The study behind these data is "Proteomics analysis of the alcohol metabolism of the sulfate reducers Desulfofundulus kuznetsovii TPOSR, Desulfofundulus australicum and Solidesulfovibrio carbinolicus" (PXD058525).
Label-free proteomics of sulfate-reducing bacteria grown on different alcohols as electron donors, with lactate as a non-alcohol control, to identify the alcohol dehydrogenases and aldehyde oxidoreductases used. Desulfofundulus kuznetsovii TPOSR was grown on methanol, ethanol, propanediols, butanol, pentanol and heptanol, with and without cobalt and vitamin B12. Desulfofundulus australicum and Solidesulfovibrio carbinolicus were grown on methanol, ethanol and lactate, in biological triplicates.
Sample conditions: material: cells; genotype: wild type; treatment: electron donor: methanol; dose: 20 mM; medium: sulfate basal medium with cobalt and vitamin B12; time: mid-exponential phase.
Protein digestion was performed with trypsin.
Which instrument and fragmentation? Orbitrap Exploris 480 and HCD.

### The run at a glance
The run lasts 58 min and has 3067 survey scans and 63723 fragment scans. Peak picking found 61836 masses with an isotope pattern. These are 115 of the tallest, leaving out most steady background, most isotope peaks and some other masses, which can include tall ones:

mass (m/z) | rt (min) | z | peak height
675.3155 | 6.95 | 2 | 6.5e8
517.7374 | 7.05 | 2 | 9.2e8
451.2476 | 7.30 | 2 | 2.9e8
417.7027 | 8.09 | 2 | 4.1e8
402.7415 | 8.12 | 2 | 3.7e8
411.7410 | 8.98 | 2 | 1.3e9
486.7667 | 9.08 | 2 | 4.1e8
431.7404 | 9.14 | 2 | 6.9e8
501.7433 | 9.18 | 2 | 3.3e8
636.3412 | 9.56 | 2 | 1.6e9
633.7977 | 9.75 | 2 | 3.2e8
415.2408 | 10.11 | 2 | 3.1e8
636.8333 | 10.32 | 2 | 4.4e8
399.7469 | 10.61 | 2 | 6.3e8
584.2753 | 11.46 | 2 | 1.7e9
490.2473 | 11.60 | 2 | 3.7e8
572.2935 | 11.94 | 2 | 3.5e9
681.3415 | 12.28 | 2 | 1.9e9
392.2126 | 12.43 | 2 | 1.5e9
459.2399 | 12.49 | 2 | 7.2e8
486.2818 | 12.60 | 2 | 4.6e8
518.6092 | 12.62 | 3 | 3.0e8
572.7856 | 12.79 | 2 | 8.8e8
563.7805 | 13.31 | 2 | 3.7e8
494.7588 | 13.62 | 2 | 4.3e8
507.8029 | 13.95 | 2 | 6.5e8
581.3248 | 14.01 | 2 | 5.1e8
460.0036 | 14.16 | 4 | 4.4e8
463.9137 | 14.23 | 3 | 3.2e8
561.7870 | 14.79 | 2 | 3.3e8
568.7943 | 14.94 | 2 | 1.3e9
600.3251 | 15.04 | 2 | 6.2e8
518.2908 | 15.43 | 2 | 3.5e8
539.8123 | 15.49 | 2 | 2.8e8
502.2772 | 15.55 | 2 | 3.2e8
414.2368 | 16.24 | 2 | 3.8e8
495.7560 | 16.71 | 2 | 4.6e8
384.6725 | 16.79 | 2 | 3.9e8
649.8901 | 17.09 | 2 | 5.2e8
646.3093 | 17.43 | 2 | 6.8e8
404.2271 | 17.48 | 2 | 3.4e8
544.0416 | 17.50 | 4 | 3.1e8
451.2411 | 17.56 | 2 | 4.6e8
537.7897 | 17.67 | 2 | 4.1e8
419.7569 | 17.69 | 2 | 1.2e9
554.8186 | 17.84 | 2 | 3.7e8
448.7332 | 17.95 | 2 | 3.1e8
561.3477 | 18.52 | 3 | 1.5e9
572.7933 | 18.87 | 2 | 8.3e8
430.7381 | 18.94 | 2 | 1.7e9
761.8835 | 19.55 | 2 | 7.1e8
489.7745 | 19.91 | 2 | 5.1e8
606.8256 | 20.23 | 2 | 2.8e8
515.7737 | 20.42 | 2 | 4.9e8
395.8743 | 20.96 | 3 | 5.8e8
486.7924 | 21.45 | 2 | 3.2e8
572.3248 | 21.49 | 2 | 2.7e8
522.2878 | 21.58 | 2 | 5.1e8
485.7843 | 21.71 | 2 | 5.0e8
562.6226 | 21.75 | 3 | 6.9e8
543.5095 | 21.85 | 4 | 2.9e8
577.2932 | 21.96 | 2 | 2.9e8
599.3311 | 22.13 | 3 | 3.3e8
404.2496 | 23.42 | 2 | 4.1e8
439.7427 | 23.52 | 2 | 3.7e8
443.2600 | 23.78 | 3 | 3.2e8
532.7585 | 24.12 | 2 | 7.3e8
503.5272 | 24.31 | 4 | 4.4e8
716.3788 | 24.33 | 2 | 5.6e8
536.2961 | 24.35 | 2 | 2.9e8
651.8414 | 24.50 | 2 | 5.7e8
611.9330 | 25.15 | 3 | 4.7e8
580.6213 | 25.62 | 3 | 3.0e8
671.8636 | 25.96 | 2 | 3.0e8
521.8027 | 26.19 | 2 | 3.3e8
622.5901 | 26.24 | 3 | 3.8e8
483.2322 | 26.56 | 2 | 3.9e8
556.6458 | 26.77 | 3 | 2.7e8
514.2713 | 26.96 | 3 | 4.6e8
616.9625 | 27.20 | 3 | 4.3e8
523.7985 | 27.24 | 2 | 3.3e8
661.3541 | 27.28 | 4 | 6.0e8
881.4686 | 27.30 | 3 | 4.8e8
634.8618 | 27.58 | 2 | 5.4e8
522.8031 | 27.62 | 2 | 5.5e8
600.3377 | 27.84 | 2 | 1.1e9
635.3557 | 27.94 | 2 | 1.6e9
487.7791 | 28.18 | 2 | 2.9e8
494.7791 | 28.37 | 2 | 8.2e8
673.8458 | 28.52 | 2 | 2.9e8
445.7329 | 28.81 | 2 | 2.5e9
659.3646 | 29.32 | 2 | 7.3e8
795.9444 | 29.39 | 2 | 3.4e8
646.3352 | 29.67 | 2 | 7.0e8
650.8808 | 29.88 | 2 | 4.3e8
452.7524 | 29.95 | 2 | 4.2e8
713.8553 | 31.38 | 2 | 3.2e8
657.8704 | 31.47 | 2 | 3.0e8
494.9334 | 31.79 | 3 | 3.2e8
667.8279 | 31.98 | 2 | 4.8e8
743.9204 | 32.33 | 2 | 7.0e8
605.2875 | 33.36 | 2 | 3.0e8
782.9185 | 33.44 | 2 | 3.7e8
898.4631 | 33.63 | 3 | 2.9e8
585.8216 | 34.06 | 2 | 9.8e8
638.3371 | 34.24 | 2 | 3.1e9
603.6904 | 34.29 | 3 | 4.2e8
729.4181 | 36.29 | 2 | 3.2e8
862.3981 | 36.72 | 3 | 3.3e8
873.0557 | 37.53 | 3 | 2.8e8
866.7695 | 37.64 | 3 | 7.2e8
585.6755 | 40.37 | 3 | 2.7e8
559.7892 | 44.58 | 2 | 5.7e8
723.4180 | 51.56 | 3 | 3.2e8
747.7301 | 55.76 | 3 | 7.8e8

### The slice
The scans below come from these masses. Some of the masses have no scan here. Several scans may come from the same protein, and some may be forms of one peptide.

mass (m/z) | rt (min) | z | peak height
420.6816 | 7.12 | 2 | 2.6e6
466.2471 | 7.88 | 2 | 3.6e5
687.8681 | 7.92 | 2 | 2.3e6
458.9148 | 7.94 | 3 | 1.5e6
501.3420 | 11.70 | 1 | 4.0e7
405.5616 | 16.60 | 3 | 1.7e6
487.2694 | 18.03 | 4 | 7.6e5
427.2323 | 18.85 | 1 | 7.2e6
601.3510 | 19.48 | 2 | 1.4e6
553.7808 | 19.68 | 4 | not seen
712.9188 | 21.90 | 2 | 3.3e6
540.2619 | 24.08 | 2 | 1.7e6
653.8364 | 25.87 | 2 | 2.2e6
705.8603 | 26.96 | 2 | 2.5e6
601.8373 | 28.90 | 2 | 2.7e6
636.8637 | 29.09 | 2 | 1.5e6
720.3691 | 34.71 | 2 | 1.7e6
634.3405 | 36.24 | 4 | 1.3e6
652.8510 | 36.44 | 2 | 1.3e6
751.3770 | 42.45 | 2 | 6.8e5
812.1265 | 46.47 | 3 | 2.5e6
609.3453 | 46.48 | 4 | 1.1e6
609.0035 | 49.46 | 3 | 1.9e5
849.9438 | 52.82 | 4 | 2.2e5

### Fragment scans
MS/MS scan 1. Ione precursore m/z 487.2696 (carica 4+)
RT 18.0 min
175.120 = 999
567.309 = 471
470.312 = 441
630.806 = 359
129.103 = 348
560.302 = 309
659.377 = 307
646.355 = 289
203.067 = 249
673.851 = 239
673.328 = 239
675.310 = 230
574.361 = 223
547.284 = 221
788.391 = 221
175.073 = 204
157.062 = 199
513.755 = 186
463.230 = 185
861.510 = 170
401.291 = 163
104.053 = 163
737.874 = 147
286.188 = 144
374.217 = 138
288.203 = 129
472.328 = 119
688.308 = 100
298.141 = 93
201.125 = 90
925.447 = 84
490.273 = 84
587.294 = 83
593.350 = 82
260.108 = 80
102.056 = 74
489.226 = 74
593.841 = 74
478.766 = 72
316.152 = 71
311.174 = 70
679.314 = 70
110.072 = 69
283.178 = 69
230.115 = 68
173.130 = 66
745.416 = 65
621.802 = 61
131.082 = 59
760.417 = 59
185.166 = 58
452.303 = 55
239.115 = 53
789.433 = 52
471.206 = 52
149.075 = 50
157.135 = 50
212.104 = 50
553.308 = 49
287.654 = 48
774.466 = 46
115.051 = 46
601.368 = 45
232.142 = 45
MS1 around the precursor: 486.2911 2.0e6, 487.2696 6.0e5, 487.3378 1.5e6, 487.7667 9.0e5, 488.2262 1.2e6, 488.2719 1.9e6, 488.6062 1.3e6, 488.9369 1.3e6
Marked peaks:
mz,ion
175.120,y1
567.309,b10++
401.291,y3
737.874,b13++
288.203,y2
472.328,y4
490.273,b8++
102.056,imm. E
601.368,y5
Assignment: LTERPRPEPGPDEALIR, probability 90%

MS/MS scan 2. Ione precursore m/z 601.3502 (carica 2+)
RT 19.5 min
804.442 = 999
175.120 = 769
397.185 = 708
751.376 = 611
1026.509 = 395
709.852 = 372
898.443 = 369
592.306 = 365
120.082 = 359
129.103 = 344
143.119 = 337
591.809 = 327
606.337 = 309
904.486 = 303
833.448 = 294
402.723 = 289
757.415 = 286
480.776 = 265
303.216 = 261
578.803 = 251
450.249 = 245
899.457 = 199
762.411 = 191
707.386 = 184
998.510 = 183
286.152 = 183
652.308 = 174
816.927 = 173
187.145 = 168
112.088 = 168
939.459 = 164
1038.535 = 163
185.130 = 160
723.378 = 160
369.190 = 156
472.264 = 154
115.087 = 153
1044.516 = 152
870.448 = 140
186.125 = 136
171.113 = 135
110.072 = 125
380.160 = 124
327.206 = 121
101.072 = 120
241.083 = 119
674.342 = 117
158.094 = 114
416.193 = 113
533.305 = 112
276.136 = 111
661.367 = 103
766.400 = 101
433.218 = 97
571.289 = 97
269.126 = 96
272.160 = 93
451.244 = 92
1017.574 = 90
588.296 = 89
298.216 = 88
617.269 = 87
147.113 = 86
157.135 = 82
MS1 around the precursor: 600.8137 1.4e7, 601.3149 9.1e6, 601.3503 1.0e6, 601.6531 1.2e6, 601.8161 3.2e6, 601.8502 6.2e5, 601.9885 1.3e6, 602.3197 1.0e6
Marked peaks:
mz,ion
175.120,y1
904.486,y9
833.448,y8
762.411,y7
112.088,imm. R-NH3
185.130,b2
101.072,imm. Q
158.094,y1-NH3
533.305,y5
661.367,y6
1017.574,y10
298.216,b3
157.135,a2
Assignment: LAIAATQGVTTR, probability 99%

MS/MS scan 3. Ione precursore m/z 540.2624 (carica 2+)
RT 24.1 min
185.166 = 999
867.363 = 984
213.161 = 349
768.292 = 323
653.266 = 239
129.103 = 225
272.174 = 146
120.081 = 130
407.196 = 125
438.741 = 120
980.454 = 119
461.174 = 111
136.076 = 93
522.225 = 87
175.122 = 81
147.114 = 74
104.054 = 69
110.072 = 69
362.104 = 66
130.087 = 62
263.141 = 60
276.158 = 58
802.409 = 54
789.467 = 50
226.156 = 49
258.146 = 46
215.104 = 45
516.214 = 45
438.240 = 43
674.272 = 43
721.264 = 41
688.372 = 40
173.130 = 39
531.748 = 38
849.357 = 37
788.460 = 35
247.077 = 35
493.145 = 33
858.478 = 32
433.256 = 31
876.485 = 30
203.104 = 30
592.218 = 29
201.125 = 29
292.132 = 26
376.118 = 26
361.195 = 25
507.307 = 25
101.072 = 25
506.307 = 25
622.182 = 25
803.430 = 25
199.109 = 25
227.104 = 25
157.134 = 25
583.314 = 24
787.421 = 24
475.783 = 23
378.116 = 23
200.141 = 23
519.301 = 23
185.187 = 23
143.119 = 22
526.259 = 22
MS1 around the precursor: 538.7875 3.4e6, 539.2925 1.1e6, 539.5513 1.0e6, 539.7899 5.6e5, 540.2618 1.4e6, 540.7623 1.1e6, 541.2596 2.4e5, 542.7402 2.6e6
Marked peaks:
mz,ion
185.166,a2
867.363,y7
213.161,b2
768.292,y6
653.266,y5
129.103,y1-H2O
407.196,y3
980.454,y8
461.174,internal VDMD
522.225,y4
147.114,y1
104.054,imm. M
362.104,internal DMD
130.087,y1-NH3
276.158,y2
258.146,y2-H2O
215.104,internal VD
531.748,precursor-NH3++
849.357,y7-H2O
247.077,internal DM
493.145,internal DMDM
376.118,internal DME
378.116,internal MDM
Assignment: VIVDMDMEK, probability 99%

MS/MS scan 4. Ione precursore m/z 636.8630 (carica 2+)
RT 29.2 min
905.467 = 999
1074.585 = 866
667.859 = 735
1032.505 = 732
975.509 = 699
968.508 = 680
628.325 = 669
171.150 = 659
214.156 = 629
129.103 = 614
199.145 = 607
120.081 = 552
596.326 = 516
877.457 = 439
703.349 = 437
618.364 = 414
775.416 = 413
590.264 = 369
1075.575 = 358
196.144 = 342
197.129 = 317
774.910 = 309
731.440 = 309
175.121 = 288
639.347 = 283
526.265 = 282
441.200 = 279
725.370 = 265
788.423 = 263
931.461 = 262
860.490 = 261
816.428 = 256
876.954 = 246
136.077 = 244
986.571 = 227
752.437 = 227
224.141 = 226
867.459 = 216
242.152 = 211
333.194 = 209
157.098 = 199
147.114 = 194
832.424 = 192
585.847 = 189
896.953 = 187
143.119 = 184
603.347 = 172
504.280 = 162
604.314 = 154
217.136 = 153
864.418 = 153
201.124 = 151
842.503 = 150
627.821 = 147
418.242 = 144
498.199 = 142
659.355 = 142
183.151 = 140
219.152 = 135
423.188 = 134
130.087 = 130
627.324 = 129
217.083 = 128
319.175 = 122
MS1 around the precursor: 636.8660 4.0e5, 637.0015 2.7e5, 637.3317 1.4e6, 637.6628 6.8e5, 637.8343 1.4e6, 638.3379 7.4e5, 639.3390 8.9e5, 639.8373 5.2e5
Marked peaks:
mz,ion
1074.585,y10
975.509,y9
171.150,a2
199.145,b2
618.364,y6
731.440,y7
175.121,y1
860.490,y8
418.242,y4
319.175,y3
Assignment: VVVDEISLVGSR, probability 99%

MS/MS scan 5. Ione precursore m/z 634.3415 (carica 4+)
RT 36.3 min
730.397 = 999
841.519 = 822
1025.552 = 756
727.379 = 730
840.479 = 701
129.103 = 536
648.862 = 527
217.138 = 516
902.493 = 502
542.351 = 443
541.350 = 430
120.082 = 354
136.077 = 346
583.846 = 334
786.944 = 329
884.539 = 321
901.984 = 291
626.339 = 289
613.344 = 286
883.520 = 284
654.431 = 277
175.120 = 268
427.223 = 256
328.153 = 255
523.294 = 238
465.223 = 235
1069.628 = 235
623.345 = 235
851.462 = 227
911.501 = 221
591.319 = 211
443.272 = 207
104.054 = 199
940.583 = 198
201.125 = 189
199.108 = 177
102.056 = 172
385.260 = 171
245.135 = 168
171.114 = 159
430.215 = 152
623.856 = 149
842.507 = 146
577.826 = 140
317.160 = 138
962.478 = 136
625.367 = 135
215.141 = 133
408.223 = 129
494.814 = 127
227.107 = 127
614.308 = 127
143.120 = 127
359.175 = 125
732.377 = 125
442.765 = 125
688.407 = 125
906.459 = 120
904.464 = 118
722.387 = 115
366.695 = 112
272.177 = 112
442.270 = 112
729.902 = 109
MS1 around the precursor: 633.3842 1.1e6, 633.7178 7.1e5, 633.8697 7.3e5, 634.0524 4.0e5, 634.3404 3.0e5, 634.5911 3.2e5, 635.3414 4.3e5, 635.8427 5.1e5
Marked peaks:
mz,ion
730.397,y12++
648.862,y11++
902.493,y15++ isotope
120.082,imm. F
136.077,imm. Y
786.944,y13++
901.984,y15++
613.344,y10++
175.120,y1
465.223,b5
851.462,y14++
102.056,imm. E
577.826,y9++
317.160,b7++
962.478,b10
732.377,b8
366.695,b8++
Assignment: AAHANPAVTELYAAFLERPLSHR, probability 90%

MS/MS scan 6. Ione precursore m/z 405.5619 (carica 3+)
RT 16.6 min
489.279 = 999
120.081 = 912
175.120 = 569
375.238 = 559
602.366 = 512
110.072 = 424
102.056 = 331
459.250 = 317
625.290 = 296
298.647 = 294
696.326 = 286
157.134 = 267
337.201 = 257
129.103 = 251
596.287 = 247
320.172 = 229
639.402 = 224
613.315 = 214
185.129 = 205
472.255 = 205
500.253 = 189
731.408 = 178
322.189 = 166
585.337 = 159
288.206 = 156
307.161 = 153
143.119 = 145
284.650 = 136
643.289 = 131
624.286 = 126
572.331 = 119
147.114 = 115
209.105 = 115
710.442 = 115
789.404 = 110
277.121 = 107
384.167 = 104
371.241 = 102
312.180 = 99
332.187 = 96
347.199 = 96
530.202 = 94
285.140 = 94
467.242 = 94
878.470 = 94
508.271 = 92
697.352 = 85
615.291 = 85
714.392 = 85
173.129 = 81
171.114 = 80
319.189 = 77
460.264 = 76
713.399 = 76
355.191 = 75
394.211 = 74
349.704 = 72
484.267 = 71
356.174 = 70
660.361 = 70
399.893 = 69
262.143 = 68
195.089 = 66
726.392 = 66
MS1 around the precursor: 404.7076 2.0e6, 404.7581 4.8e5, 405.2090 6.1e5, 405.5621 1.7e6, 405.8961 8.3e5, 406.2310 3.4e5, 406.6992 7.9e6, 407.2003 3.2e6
Marked peaks:
mz,ion
489.279,y4
120.081,imm. F
175.120,y1
375.238,y3
602.366,y5
110.072,imm. H
102.056,imm. E
298.647,b5-NH3++
337.201,b3
596.287,b5-NH3
320.172,b3-NH3
613.315,b5
472.255,y4-NH3
731.408,y6
585.337,y5-NH3
288.206,y2
307.161,b5++
209.105,internal AH
277.121,internal FE
467.242,b4-NH3
878.470,y7
508.271,y8++
714.392,y6-NH3
319.189,b3-H2O
713.399,y6-H2O
355.191,b6-NH3++
484.267,b4
356.174,internal AHF
726.392,b6
Assignment: KAHFELNSIR, probability 99%

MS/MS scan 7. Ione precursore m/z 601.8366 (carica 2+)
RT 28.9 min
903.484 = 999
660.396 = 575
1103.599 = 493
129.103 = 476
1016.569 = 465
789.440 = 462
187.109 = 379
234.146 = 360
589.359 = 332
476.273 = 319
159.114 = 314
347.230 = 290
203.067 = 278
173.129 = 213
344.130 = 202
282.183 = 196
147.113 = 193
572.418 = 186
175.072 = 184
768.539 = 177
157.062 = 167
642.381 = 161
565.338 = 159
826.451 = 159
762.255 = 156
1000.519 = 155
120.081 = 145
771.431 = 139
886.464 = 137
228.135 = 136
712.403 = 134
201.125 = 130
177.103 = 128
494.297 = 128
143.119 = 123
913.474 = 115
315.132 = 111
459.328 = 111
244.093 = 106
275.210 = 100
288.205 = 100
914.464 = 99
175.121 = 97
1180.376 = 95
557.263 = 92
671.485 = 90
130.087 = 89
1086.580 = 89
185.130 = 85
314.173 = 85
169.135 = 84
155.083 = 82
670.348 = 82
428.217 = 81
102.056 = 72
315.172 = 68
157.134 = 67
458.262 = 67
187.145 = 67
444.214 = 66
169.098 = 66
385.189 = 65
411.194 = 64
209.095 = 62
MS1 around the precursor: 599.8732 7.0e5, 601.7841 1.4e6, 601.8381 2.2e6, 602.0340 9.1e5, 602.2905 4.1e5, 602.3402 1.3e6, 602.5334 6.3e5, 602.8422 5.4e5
Marked peaks:
mz,ion
903.484,y8
660.396,y6
1103.599,y10
129.103,y1-H2O
1016.569,y9
789.440,y7
187.109,b2
234.146,y2
589.359,y5
476.273,y4
159.114,a2
347.230,y3
173.129,internal SL-CO
282.183,b3-H2O
147.113,y1
642.381,y6-H2O
771.431,y7-H2O
886.464,y8-NH3
228.135,internal LN
201.125,internal SL
315.132,internal NEA
244.093,internal NE
130.087,y1-NH3
1086.580,y10-NH3
185.130,internal AI
314.173,internal EAI
428.217,internal LNEA
102.056,imm. E
157.134,internal AI-CO
458.262,y4-H2O
444.214,internal SLNE
169.098,b2-H2O
Assignment: VSLNEAIELSK, probability 99%
Probably co-isolated: SDSSNFAFLSK, 2+, precursor 601.79. Ions: b2 203.067, y4 494.297, y5 565.338, y6 712.403, y7 826.451, y9 1000.519

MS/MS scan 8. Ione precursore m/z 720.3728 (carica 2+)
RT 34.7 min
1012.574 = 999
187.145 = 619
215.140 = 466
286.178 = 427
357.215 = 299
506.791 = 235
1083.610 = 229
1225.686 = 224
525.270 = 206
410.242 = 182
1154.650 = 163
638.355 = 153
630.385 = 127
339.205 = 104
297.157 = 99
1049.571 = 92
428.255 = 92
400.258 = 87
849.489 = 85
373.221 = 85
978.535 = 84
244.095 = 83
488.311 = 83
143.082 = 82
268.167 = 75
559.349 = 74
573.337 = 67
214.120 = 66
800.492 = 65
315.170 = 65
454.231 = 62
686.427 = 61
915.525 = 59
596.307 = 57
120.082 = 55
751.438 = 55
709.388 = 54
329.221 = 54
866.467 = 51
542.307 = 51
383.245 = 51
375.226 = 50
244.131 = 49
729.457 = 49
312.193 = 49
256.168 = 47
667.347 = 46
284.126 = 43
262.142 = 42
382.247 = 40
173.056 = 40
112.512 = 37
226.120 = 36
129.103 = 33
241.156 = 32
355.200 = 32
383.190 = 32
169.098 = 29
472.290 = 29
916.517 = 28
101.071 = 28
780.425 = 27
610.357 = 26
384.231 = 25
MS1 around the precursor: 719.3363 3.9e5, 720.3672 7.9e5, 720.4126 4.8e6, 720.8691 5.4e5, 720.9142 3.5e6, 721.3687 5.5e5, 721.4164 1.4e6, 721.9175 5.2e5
Marked peaks:
mz,ion
1049.571,y9
849.489,y7
373.221,y3
978.535,y8
244.095,b3
573.337,y5
686.427,y6
120.082,imm. F
173.056,b2
472.290,y4
Assignment: DGAFAEYLTVPTR, probability 90%
Probably co-isolated: TLAAAPDAVAAIIDK, 2+, precursor 720.41. Ions: b2 215.140, y2 262.142, b3 286.178, b4 357.215, y3 375.226, b5 428.255, y4 488.311, y5 559.349, y6 630.385, y7 729.457, y8 800.492, y9 915.525, y10 1012.574, y11 1083.610, y12 1154.650, y13 1225.686

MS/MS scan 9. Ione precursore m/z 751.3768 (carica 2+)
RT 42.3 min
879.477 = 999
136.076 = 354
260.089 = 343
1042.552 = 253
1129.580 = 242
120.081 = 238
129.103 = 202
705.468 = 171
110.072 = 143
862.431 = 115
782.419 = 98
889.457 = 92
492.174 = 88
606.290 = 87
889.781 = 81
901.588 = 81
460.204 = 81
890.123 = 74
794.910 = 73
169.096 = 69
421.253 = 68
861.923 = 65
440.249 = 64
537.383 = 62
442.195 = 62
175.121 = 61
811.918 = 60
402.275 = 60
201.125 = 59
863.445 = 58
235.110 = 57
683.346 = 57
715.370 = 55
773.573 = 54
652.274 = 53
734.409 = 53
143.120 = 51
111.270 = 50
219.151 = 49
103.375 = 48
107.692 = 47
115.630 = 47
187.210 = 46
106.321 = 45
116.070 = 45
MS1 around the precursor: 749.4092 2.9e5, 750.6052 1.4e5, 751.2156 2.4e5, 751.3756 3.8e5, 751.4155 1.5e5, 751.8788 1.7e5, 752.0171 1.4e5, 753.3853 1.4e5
Marked peaks: none made
Assignment: no peptide assigned

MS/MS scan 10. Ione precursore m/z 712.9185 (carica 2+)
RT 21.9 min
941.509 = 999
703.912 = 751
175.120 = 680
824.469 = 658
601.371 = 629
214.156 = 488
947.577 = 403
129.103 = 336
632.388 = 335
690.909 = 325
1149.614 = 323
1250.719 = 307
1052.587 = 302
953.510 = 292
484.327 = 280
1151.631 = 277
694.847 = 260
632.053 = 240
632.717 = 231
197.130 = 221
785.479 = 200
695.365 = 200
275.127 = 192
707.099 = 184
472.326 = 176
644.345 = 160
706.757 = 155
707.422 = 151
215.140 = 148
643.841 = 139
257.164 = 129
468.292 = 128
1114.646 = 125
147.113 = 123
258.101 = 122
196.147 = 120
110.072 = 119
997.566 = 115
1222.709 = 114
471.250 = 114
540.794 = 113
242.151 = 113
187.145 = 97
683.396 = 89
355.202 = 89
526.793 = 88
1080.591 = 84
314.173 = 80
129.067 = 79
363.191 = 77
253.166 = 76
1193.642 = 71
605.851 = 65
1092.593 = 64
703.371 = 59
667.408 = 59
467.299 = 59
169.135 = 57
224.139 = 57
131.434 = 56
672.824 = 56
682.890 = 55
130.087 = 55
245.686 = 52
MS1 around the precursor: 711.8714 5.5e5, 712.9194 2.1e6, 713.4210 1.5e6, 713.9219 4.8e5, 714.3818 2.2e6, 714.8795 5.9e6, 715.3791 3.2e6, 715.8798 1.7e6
Marked peaks:
mz,ion
941.509,y9
703.912,precursor-H2O++
175.120,y1
824.469,b8
601.371,y5
1250.719,b12
1052.587,b10
953.510,b9
484.327,b4
197.130,b2-H2O
472.326,y4
215.140,b2
257.164,y2-NH3
468.292,internal TLRP
540.794,y10-NH3++
187.145,a2
526.793,b10++
1080.591,y10-NH3
129.067,internal AG
605.851,y11++
467.299,b4-NH3
Assignment: LTLRPAGDEVVVR, probability 99%

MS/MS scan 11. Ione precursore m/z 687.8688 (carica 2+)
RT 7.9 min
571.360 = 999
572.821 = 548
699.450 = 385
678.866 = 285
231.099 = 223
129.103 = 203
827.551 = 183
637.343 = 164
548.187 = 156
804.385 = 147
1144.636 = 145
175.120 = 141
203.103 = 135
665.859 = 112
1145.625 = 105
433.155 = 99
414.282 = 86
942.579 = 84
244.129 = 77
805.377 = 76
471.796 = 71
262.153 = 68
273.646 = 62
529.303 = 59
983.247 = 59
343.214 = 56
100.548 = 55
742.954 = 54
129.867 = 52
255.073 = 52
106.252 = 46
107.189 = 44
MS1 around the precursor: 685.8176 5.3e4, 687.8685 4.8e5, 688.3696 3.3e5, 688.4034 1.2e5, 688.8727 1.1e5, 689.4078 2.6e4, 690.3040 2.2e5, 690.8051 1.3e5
Marked peaks:
mz,ion
571.360,y5
572.821,y10++
699.450,y6
678.866,precursor-H2O++
231.099,b2
827.551,y7
637.343,y11++
548.187,b5
804.385,b7
1144.636,y10
175.120,y1
203.103,a2
433.155,b4
414.282,y7++
942.579,y8
244.129,internal DK
471.796,y8++
262.153,y2
529.303,y9++
343.214,y3-H2O
Assignment: TESDDKKPIVSR, probability 99%

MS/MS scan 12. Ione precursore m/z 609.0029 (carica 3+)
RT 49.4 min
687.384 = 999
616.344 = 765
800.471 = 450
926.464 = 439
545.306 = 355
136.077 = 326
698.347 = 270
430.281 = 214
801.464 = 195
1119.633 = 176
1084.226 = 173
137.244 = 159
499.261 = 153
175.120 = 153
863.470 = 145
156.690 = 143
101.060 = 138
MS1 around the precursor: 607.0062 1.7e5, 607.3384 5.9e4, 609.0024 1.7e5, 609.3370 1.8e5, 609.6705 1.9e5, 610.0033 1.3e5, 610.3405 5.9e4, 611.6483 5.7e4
Marked peaks:
mz,ion
687.384,y7
616.344,y6
800.471,y8
926.464,b10
545.306,y5
698.347,b8
430.281,y4
175.120,y1
Assignment: AGAADQALVEVLAADLAAR, probability 90%

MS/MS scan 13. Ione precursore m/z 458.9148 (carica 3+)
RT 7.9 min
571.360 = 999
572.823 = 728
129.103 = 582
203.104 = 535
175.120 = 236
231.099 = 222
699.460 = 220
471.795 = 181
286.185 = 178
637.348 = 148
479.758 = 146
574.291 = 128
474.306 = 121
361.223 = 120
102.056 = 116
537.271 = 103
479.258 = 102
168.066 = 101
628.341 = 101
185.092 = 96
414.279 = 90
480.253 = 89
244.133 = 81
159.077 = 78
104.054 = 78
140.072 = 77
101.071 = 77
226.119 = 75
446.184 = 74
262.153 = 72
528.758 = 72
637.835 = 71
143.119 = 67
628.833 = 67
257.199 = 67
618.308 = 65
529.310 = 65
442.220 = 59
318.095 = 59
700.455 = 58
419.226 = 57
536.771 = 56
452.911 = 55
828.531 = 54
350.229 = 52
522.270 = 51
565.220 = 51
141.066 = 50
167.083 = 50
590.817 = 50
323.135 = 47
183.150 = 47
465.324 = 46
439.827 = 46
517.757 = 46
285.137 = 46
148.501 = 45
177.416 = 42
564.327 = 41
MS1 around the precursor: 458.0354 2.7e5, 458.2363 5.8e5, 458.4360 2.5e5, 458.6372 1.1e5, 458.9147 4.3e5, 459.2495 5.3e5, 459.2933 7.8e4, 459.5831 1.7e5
Same neutral mass as scan 11, in a different charge state and at about the same time. Recurring here: scan 11's y2, y5, y6, y7++, y8++, y9++, y10++ and y11++.
Marked peaks:
mz,ion
571.360,y5
572.823,y10++
203.104,a2
175.120,y1
231.099,b2
699.460,y6
471.795,y8++
286.185,y5++
637.348,y11++
474.306,y4
361.223,y3
102.056,imm. E
628.341,y11-H2O++
414.279,y7++
244.133,internal DK
262.153,y2
628.833,y11-NH3++
257.199,internal KK
529.310,y9++
442.220,b8-H2O++
318.095,internal SDD
452.911,precursor-H2O+++
350.229,y6++
Assignment: TESDDKKPIVSR, probability 99%

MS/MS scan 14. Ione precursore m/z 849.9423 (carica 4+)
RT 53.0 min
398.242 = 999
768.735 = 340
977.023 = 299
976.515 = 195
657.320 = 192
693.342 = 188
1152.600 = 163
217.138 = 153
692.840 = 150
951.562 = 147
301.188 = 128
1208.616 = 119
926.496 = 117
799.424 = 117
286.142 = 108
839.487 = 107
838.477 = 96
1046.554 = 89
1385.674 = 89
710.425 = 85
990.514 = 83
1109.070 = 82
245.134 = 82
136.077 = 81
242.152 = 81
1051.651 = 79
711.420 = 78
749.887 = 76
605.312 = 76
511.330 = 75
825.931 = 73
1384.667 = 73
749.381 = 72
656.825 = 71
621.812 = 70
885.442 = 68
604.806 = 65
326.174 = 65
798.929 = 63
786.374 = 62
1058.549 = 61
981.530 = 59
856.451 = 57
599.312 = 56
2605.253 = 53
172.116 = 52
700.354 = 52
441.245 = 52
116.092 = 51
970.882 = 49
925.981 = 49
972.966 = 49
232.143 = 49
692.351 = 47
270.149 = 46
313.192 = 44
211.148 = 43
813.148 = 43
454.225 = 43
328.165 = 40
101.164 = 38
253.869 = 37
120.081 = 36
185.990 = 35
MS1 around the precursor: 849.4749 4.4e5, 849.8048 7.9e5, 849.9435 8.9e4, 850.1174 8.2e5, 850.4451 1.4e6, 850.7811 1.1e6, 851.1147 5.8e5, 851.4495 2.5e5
Marked peaks:
mz,ion
977.023,y19++ isotope
976.515,y19++
1208.616,y23++
799.424,y8-H2O
286.142,b3
136.077,imm. Y
981.530,b10
599.312,b6
700.354,b7
120.081,imm. F
Assignment: DGLVDVTPLAEATYPLAAFQAALDHASRPGAMK, probability 60%
Probably co-isolated: VVNGQTGEVLEDAALVLQAQLPPGK, 3+, precursor 849.47. Ions: y3 301.188, y4 398.242, y5 511.330, y7 710.425, y9 951.562

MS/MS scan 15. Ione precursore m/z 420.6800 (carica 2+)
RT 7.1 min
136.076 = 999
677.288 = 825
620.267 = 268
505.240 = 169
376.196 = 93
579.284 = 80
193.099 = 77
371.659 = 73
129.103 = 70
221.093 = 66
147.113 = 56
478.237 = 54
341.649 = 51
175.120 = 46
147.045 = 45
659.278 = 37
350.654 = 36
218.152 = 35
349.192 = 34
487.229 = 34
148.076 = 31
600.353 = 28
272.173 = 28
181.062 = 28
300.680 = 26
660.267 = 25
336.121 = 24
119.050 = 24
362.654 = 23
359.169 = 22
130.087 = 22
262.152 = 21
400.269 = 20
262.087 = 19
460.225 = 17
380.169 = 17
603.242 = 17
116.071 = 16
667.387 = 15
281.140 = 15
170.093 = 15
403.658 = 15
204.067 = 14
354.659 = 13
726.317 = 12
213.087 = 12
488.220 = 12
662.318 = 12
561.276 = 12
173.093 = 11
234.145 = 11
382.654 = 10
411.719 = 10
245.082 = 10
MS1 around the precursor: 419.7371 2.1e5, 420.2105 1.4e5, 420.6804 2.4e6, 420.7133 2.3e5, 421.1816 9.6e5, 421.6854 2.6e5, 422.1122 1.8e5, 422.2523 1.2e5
Marked peaks:
mz,ion
136.076,imm. Y
677.288,y6
620.267,y5
505.240,y4
376.196,y3
193.099,a2
221.093,b2
175.120,y1
659.278,y6-H2O
487.229,y4-H2O
660.267,y6-NH3
336.121,b3
359.169,y3-NH3
262.152,y2
603.242,y5-NH3
Assignment: YGDENSR, probability 99%

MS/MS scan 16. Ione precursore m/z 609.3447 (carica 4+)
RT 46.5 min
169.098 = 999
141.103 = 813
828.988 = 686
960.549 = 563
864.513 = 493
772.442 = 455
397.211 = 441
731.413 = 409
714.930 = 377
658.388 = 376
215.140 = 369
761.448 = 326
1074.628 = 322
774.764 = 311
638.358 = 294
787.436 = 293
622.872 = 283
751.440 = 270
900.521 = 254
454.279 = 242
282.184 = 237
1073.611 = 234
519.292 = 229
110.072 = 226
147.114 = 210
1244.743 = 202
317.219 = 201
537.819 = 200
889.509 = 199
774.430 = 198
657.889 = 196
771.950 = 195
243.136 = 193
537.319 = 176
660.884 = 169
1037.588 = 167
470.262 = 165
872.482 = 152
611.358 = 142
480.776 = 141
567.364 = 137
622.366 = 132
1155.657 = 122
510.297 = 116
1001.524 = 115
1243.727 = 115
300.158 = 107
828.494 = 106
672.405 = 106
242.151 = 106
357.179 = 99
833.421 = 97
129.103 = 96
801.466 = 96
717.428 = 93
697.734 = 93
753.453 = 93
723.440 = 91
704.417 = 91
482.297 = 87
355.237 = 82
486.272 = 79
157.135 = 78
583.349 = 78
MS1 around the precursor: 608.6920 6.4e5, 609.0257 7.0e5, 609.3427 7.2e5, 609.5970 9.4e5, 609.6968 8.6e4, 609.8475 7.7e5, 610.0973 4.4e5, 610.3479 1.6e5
Marked peaks:
mz,ion
731.413,y20+++
215.140,a2
774.764,y21+++ isotope
787.436,y7
900.521,y8
282.184,internal PAL
519.292,y9++
110.072,imm. H
774.430,y21+++
243.136,b2
660.884,y12++
1037.588,y9
611.358,y11++
510.297,y9-H2O++
1001.524,b9
300.158,internal LDA
672.405,y6
833.421,b7
801.466,y15++
717.428,y13++
697.734,y19+++
583.349,y5-H2O
Assignment: LETGRFEPALVLAHLDALALER, probability 99%

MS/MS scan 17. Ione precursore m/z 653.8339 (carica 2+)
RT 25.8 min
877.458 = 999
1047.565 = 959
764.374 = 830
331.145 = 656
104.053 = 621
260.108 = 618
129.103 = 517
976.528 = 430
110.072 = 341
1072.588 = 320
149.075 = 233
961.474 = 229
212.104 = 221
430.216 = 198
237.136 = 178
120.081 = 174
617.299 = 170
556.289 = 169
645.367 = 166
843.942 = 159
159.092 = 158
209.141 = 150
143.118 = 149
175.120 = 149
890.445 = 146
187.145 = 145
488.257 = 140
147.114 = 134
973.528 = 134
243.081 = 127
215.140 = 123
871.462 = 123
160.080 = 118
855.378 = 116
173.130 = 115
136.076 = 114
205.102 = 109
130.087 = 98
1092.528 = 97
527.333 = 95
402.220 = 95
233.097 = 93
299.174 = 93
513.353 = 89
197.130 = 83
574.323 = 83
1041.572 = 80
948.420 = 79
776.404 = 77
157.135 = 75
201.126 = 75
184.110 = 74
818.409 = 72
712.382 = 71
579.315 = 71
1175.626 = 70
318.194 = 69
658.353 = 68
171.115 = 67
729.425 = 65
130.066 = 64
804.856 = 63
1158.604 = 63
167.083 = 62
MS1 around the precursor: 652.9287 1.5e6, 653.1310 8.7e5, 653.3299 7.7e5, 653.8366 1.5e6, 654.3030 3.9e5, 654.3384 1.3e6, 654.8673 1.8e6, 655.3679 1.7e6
Marked peaks:
mz,ion
877.458,y8
1047.565,y10
764.374,y7
331.145,b3
104.053,imm. M
260.108,b2
976.528,y9
430.216,b4
120.081,imm. F
617.299,y6
143.118,internal AV-CO
175.120,y1
488.257,y5
243.081,b2-NH3
402.220,a4
299.174,internal QAV
579.315,y11-H2O++
1175.626,y11
171.115,internal AV
1158.604,y11-NH3
Assignment: MQAVIFENGAAR, probability 99%

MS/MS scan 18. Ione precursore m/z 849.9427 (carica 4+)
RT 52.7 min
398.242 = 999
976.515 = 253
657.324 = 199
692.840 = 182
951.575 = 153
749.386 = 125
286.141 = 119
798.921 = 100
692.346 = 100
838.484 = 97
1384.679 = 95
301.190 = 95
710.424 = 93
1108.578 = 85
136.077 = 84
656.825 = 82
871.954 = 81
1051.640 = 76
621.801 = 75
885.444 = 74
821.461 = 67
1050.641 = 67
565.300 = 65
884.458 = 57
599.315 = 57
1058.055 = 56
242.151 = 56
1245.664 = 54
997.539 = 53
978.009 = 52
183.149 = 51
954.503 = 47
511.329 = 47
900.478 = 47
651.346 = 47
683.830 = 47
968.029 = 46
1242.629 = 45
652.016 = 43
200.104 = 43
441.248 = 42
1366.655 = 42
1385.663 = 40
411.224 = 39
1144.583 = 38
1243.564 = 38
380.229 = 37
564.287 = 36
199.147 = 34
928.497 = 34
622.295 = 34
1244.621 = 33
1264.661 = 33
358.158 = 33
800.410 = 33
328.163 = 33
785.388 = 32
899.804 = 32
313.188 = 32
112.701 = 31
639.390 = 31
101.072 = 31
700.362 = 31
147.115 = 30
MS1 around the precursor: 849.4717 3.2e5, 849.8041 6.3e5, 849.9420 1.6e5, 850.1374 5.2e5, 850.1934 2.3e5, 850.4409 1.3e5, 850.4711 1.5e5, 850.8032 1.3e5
Marked peaks:
mz,ion
976.515,y19++
286.141,b3
1108.578,y21++
136.077,imm. Y
599.315,b6
1058.055,y20++
954.503,y9
651.346,y19+++
1264.661,b13-H2O
800.410,y15++
899.804,y26+++
101.072,imm. Q
700.362,b7
147.115,y1
Assignment: DGLVDVTPLAEATYPLAAFQAALDHASRPGAMK, probability 90%
Probably co-isolated: VVNGQTGEVLEDAALVLQAQLPPGK, 3+, precursor 849.47. Ions: b2 199.147, y3 301.190, b3 313.188, y4 398.242, y5 511.329, y6 639.390, y7 710.424, b8 785.388, y8 838.484, b9 884.458, y9 951.575, b10 997.539, y10 1050.641

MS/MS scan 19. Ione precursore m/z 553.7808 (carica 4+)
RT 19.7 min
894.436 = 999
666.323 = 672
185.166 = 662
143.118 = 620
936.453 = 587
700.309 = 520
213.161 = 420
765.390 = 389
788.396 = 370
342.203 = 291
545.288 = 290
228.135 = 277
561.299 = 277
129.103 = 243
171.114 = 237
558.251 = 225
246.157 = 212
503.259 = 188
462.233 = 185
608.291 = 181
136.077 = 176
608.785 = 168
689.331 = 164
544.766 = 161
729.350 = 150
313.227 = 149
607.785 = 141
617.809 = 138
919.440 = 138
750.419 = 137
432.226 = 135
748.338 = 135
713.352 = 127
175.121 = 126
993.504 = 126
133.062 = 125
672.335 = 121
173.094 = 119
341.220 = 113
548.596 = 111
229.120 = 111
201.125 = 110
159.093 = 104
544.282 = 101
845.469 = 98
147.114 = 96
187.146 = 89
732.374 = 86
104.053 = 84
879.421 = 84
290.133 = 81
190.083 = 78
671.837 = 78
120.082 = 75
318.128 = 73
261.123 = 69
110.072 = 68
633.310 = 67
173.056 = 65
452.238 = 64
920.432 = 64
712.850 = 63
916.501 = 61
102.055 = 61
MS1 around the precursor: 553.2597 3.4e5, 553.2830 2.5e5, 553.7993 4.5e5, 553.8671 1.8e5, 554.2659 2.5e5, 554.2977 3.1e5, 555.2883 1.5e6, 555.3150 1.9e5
Marked peaks: none made
Assignment: no reliable match
Several fragments fit a peptide of similar m/z: IVEVYAADAR, 2+, precursor 553.80. Ions: y1 175.121, b2 213.161, y2 246.157, b3 342.203, y5 503.259, y6 666.323, y7 765.390, y8 894.436, y9 993.504

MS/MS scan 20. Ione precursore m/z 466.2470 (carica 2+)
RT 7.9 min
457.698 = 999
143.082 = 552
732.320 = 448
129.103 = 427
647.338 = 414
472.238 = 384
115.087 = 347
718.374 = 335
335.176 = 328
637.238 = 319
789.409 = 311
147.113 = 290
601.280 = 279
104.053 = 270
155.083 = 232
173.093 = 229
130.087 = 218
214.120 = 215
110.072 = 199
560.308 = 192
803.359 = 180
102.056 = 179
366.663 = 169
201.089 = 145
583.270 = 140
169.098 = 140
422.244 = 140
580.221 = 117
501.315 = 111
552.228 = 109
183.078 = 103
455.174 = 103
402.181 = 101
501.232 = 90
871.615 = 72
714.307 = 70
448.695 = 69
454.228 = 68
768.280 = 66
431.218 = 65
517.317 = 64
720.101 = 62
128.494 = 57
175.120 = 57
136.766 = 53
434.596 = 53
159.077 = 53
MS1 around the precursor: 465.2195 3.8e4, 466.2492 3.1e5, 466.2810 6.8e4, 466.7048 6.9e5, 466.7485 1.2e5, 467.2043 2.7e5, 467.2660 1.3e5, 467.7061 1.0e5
Marked peaks:
mz,ion
143.082,b2
129.103,y1-H2O
647.338,y7
115.087,a2
718.374,y8
789.409,y9
147.113,y1
130.087,y1-NH3
214.120,b3
560.308,y6
Assignment: AAAASGADAVK, probability 90%
Probably co-isolated: EAMEHGMK, 2+, precursor 466.70. Ions: b2 201.089, y3 335.176, y4 472.238, y5 601.280, y6 732.320, y7 803.359

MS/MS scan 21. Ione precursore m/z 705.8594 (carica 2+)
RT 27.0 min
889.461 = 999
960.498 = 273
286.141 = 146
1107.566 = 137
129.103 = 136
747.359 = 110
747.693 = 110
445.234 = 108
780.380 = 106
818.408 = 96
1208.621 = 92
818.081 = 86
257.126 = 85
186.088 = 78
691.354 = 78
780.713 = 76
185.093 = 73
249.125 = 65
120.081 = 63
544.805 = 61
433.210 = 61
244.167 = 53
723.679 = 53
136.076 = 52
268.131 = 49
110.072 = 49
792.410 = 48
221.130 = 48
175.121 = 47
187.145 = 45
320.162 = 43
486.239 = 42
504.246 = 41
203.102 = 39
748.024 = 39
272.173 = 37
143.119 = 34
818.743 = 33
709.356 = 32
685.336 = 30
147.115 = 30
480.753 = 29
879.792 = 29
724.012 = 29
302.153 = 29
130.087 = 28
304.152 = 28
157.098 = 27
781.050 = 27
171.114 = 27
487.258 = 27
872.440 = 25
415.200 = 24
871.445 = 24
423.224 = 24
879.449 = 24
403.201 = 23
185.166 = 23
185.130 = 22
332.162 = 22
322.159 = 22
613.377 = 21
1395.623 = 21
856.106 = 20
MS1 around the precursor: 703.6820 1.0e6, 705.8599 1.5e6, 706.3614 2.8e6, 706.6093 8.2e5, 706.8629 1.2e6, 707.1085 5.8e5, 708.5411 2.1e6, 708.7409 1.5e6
Marked peaks:
mz,ion
889.461,y8
960.498,y9
286.141,b3-H2O
1107.566,y10
445.234,y8++
1208.621,y11
691.354,y6
185.093,b2-H2O
249.125,internal TF
120.081,imm. F
433.210,b4-H2O
792.410,y7
221.130,internal TF-CO
175.121,y1
320.162,internal TFA
504.246,b5-H2O
203.102,b2
480.753,y9++
302.153,internal TFA-H2O
304.152,b3
872.440,y8-NH3
871.445,y8-H2O
Assignment: TTTFAPTSLNMAR, probability 99%

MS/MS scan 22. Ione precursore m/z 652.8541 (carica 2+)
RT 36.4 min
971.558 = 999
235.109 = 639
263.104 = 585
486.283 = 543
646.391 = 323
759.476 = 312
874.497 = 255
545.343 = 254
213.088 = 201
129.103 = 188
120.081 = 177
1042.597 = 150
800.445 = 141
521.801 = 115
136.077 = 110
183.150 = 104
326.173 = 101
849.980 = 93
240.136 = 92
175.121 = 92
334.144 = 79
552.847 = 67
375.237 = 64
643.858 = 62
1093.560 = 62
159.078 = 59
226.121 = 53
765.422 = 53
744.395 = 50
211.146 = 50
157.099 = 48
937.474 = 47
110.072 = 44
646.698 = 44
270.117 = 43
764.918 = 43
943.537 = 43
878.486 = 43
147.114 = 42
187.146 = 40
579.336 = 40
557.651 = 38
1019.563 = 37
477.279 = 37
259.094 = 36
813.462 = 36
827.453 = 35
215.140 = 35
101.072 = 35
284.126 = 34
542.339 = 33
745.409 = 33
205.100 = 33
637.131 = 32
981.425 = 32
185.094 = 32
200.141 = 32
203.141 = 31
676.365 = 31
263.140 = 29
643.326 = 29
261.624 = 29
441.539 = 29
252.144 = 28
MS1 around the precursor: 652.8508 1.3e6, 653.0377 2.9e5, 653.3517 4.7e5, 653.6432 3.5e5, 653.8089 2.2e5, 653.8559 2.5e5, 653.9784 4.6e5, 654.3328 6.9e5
Marked peaks:
mz,ion
971.558,y9
235.109,a2
263.104,b2
486.283,y9++
646.391,y6
759.476,y7
874.497,y8
545.343,y5
213.088,internal PD
120.081,imm. F
1042.597,y10
521.801,y10++
326.173,internal PDL
175.121,y1
334.144,b3
375.237,y3
159.078,internal TG
187.146,internal LT-CO
477.279,y9-H2O++
215.140,internal LT
284.126,internal APD
185.094,internal PD-CO
Assignment: DFAPDLTGISLR, probability 99%

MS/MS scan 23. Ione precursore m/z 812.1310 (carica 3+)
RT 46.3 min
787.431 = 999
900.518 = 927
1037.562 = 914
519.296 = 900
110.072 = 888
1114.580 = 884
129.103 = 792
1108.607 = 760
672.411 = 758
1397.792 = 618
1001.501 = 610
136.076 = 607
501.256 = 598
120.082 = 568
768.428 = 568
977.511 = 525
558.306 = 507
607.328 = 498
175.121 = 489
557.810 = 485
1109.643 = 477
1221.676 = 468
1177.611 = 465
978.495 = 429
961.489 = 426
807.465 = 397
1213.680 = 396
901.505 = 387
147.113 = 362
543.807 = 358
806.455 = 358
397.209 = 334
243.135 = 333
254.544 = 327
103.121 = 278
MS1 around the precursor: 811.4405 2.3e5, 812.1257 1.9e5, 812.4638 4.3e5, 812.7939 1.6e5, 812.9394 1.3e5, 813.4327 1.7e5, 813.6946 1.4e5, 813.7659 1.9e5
The same neutral mass as scan 16, in a different charge state and at about the same time. Shared peaks include scan 16's b2, b9, y6, y7, y8 and y9++.
Marked peaks:
mz,ion
787.431,y7
900.518,y8
1037.562,y9
519.296,y9++
110.072,imm. H
1114.580,b10
1108.607,y10
672.411,y6
1397.792,b13
1001.501,b9
501.256,b9++
120.082,imm. F
607.328,b11++
175.121,y1
1221.676,y11
1213.680,b11
806.455,precursor-NH3+++
243.135,b2
Assignment: LETGRFEPALVLAHLDALALER, probability 90%

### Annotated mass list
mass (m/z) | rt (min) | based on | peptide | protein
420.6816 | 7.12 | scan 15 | YGDENSR | nusB
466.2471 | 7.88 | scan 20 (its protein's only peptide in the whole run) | AAAASGADAVK | N-acylneuraminate-9-phosphate synthase (A0A4P6I381) (rests on one peptide)
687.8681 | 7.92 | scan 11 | TESDDKKPIVSR | nusB
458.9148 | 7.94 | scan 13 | TESDDKKPIVSR | nusB
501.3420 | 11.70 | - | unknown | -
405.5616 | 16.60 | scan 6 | KAHFELNSIR | B12-binding domain-containing radical SAM protein (A0A4P6I565)
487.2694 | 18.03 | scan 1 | LTERPRPEPGPDEALIR | Dehydrogenase (A0A4P6HR96)
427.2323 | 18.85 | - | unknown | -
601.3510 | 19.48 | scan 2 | LAIAATQGVTTR | Dehydrogenase (A0A4P6HR96)
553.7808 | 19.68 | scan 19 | unknown | -
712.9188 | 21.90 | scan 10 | LTLRPAGDEVVVR | histidine kinase (A0A4P6I2P5)
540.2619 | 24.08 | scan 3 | VIVDMDMEK | Dehydrogenase (A0A4P6HR96)
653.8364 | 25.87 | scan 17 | MQAVIFENGAAR | Dehydrogenase (A0A4P6HR96)
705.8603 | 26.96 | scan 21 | TTTFAPTSLNMAR | Dehydrogenase (A0A4P6HR96)
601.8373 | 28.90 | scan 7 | VSLNEAIELSK | nusB
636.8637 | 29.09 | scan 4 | VVVDEISLVGSR | Dehydrogenase (A0A4P6HR96)
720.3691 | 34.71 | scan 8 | DGAFAEYLTVPTR | Dehydrogenase (A0A4P6HR96)
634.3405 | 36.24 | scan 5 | AAHANPAVTELYAAFLERPLSHR | Iron hydrogenase (A0A4P6HJI3)
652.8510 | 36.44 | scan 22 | DFAPDLTGISLR | B12-binding domain-containing radical SAM protein (A0A4P6I565)
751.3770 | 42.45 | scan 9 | unknown | -
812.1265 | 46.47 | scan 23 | LETGRFEPALVLAHLDALALER | histidine kinase (A0A4P6I2P5)
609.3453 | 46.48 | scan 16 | LETGRFEPALVLAHLDALALER | histidine kinase (A0A4P6I2P5)
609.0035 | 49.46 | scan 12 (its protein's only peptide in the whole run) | AGAADQALVEVLAADLAAR | Adenylate cyclase (A0A4P6HKZ8) (rests on one peptide)
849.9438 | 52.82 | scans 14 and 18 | DGLVDVTPLAEATYPLAAFQAALDHASRPGAMK | Dehydrogenase (A0A4P6HR96)

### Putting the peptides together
- Scans 1, 2, 3, 4, 8, 17, 18 and 21: 8 peptides of Dehydrogenase (C3Y92_11375, A0A4P6HR96, Solidesulfovibrio carbinolicus). These scans cover residues 1-29, 109-121, 192-203, 252-276 and 289-330 of its 338 residues. Scan 14 may belong here too.
- Scans 6 and 22: 2 peptides of B12-binding domain-containing radical SAM protein (C3Y92_18875, A0A4P6I565, Solidesulfovibrio carbinolicus). These scans cover residues 57-68 and 371-380 of its 430 residues.
- Scans 7, 11, 13 and 15: 3 peptides of Transcription antitermination protein NusB (nusB, A0A4P6HS89, Solidesulfovibrio carbinolicus). These scans cover residues 2-13, 116-126 and 128-134 of its 159 residues.
- Scans 10, 16 and 23: 2 peptides of histidine kinase (C3Y92_13090, A0A4P6I2P5, Solidesulfovibrio carbinolicus). These scans cover residues 326-347 and 402-414 of its 498 residues.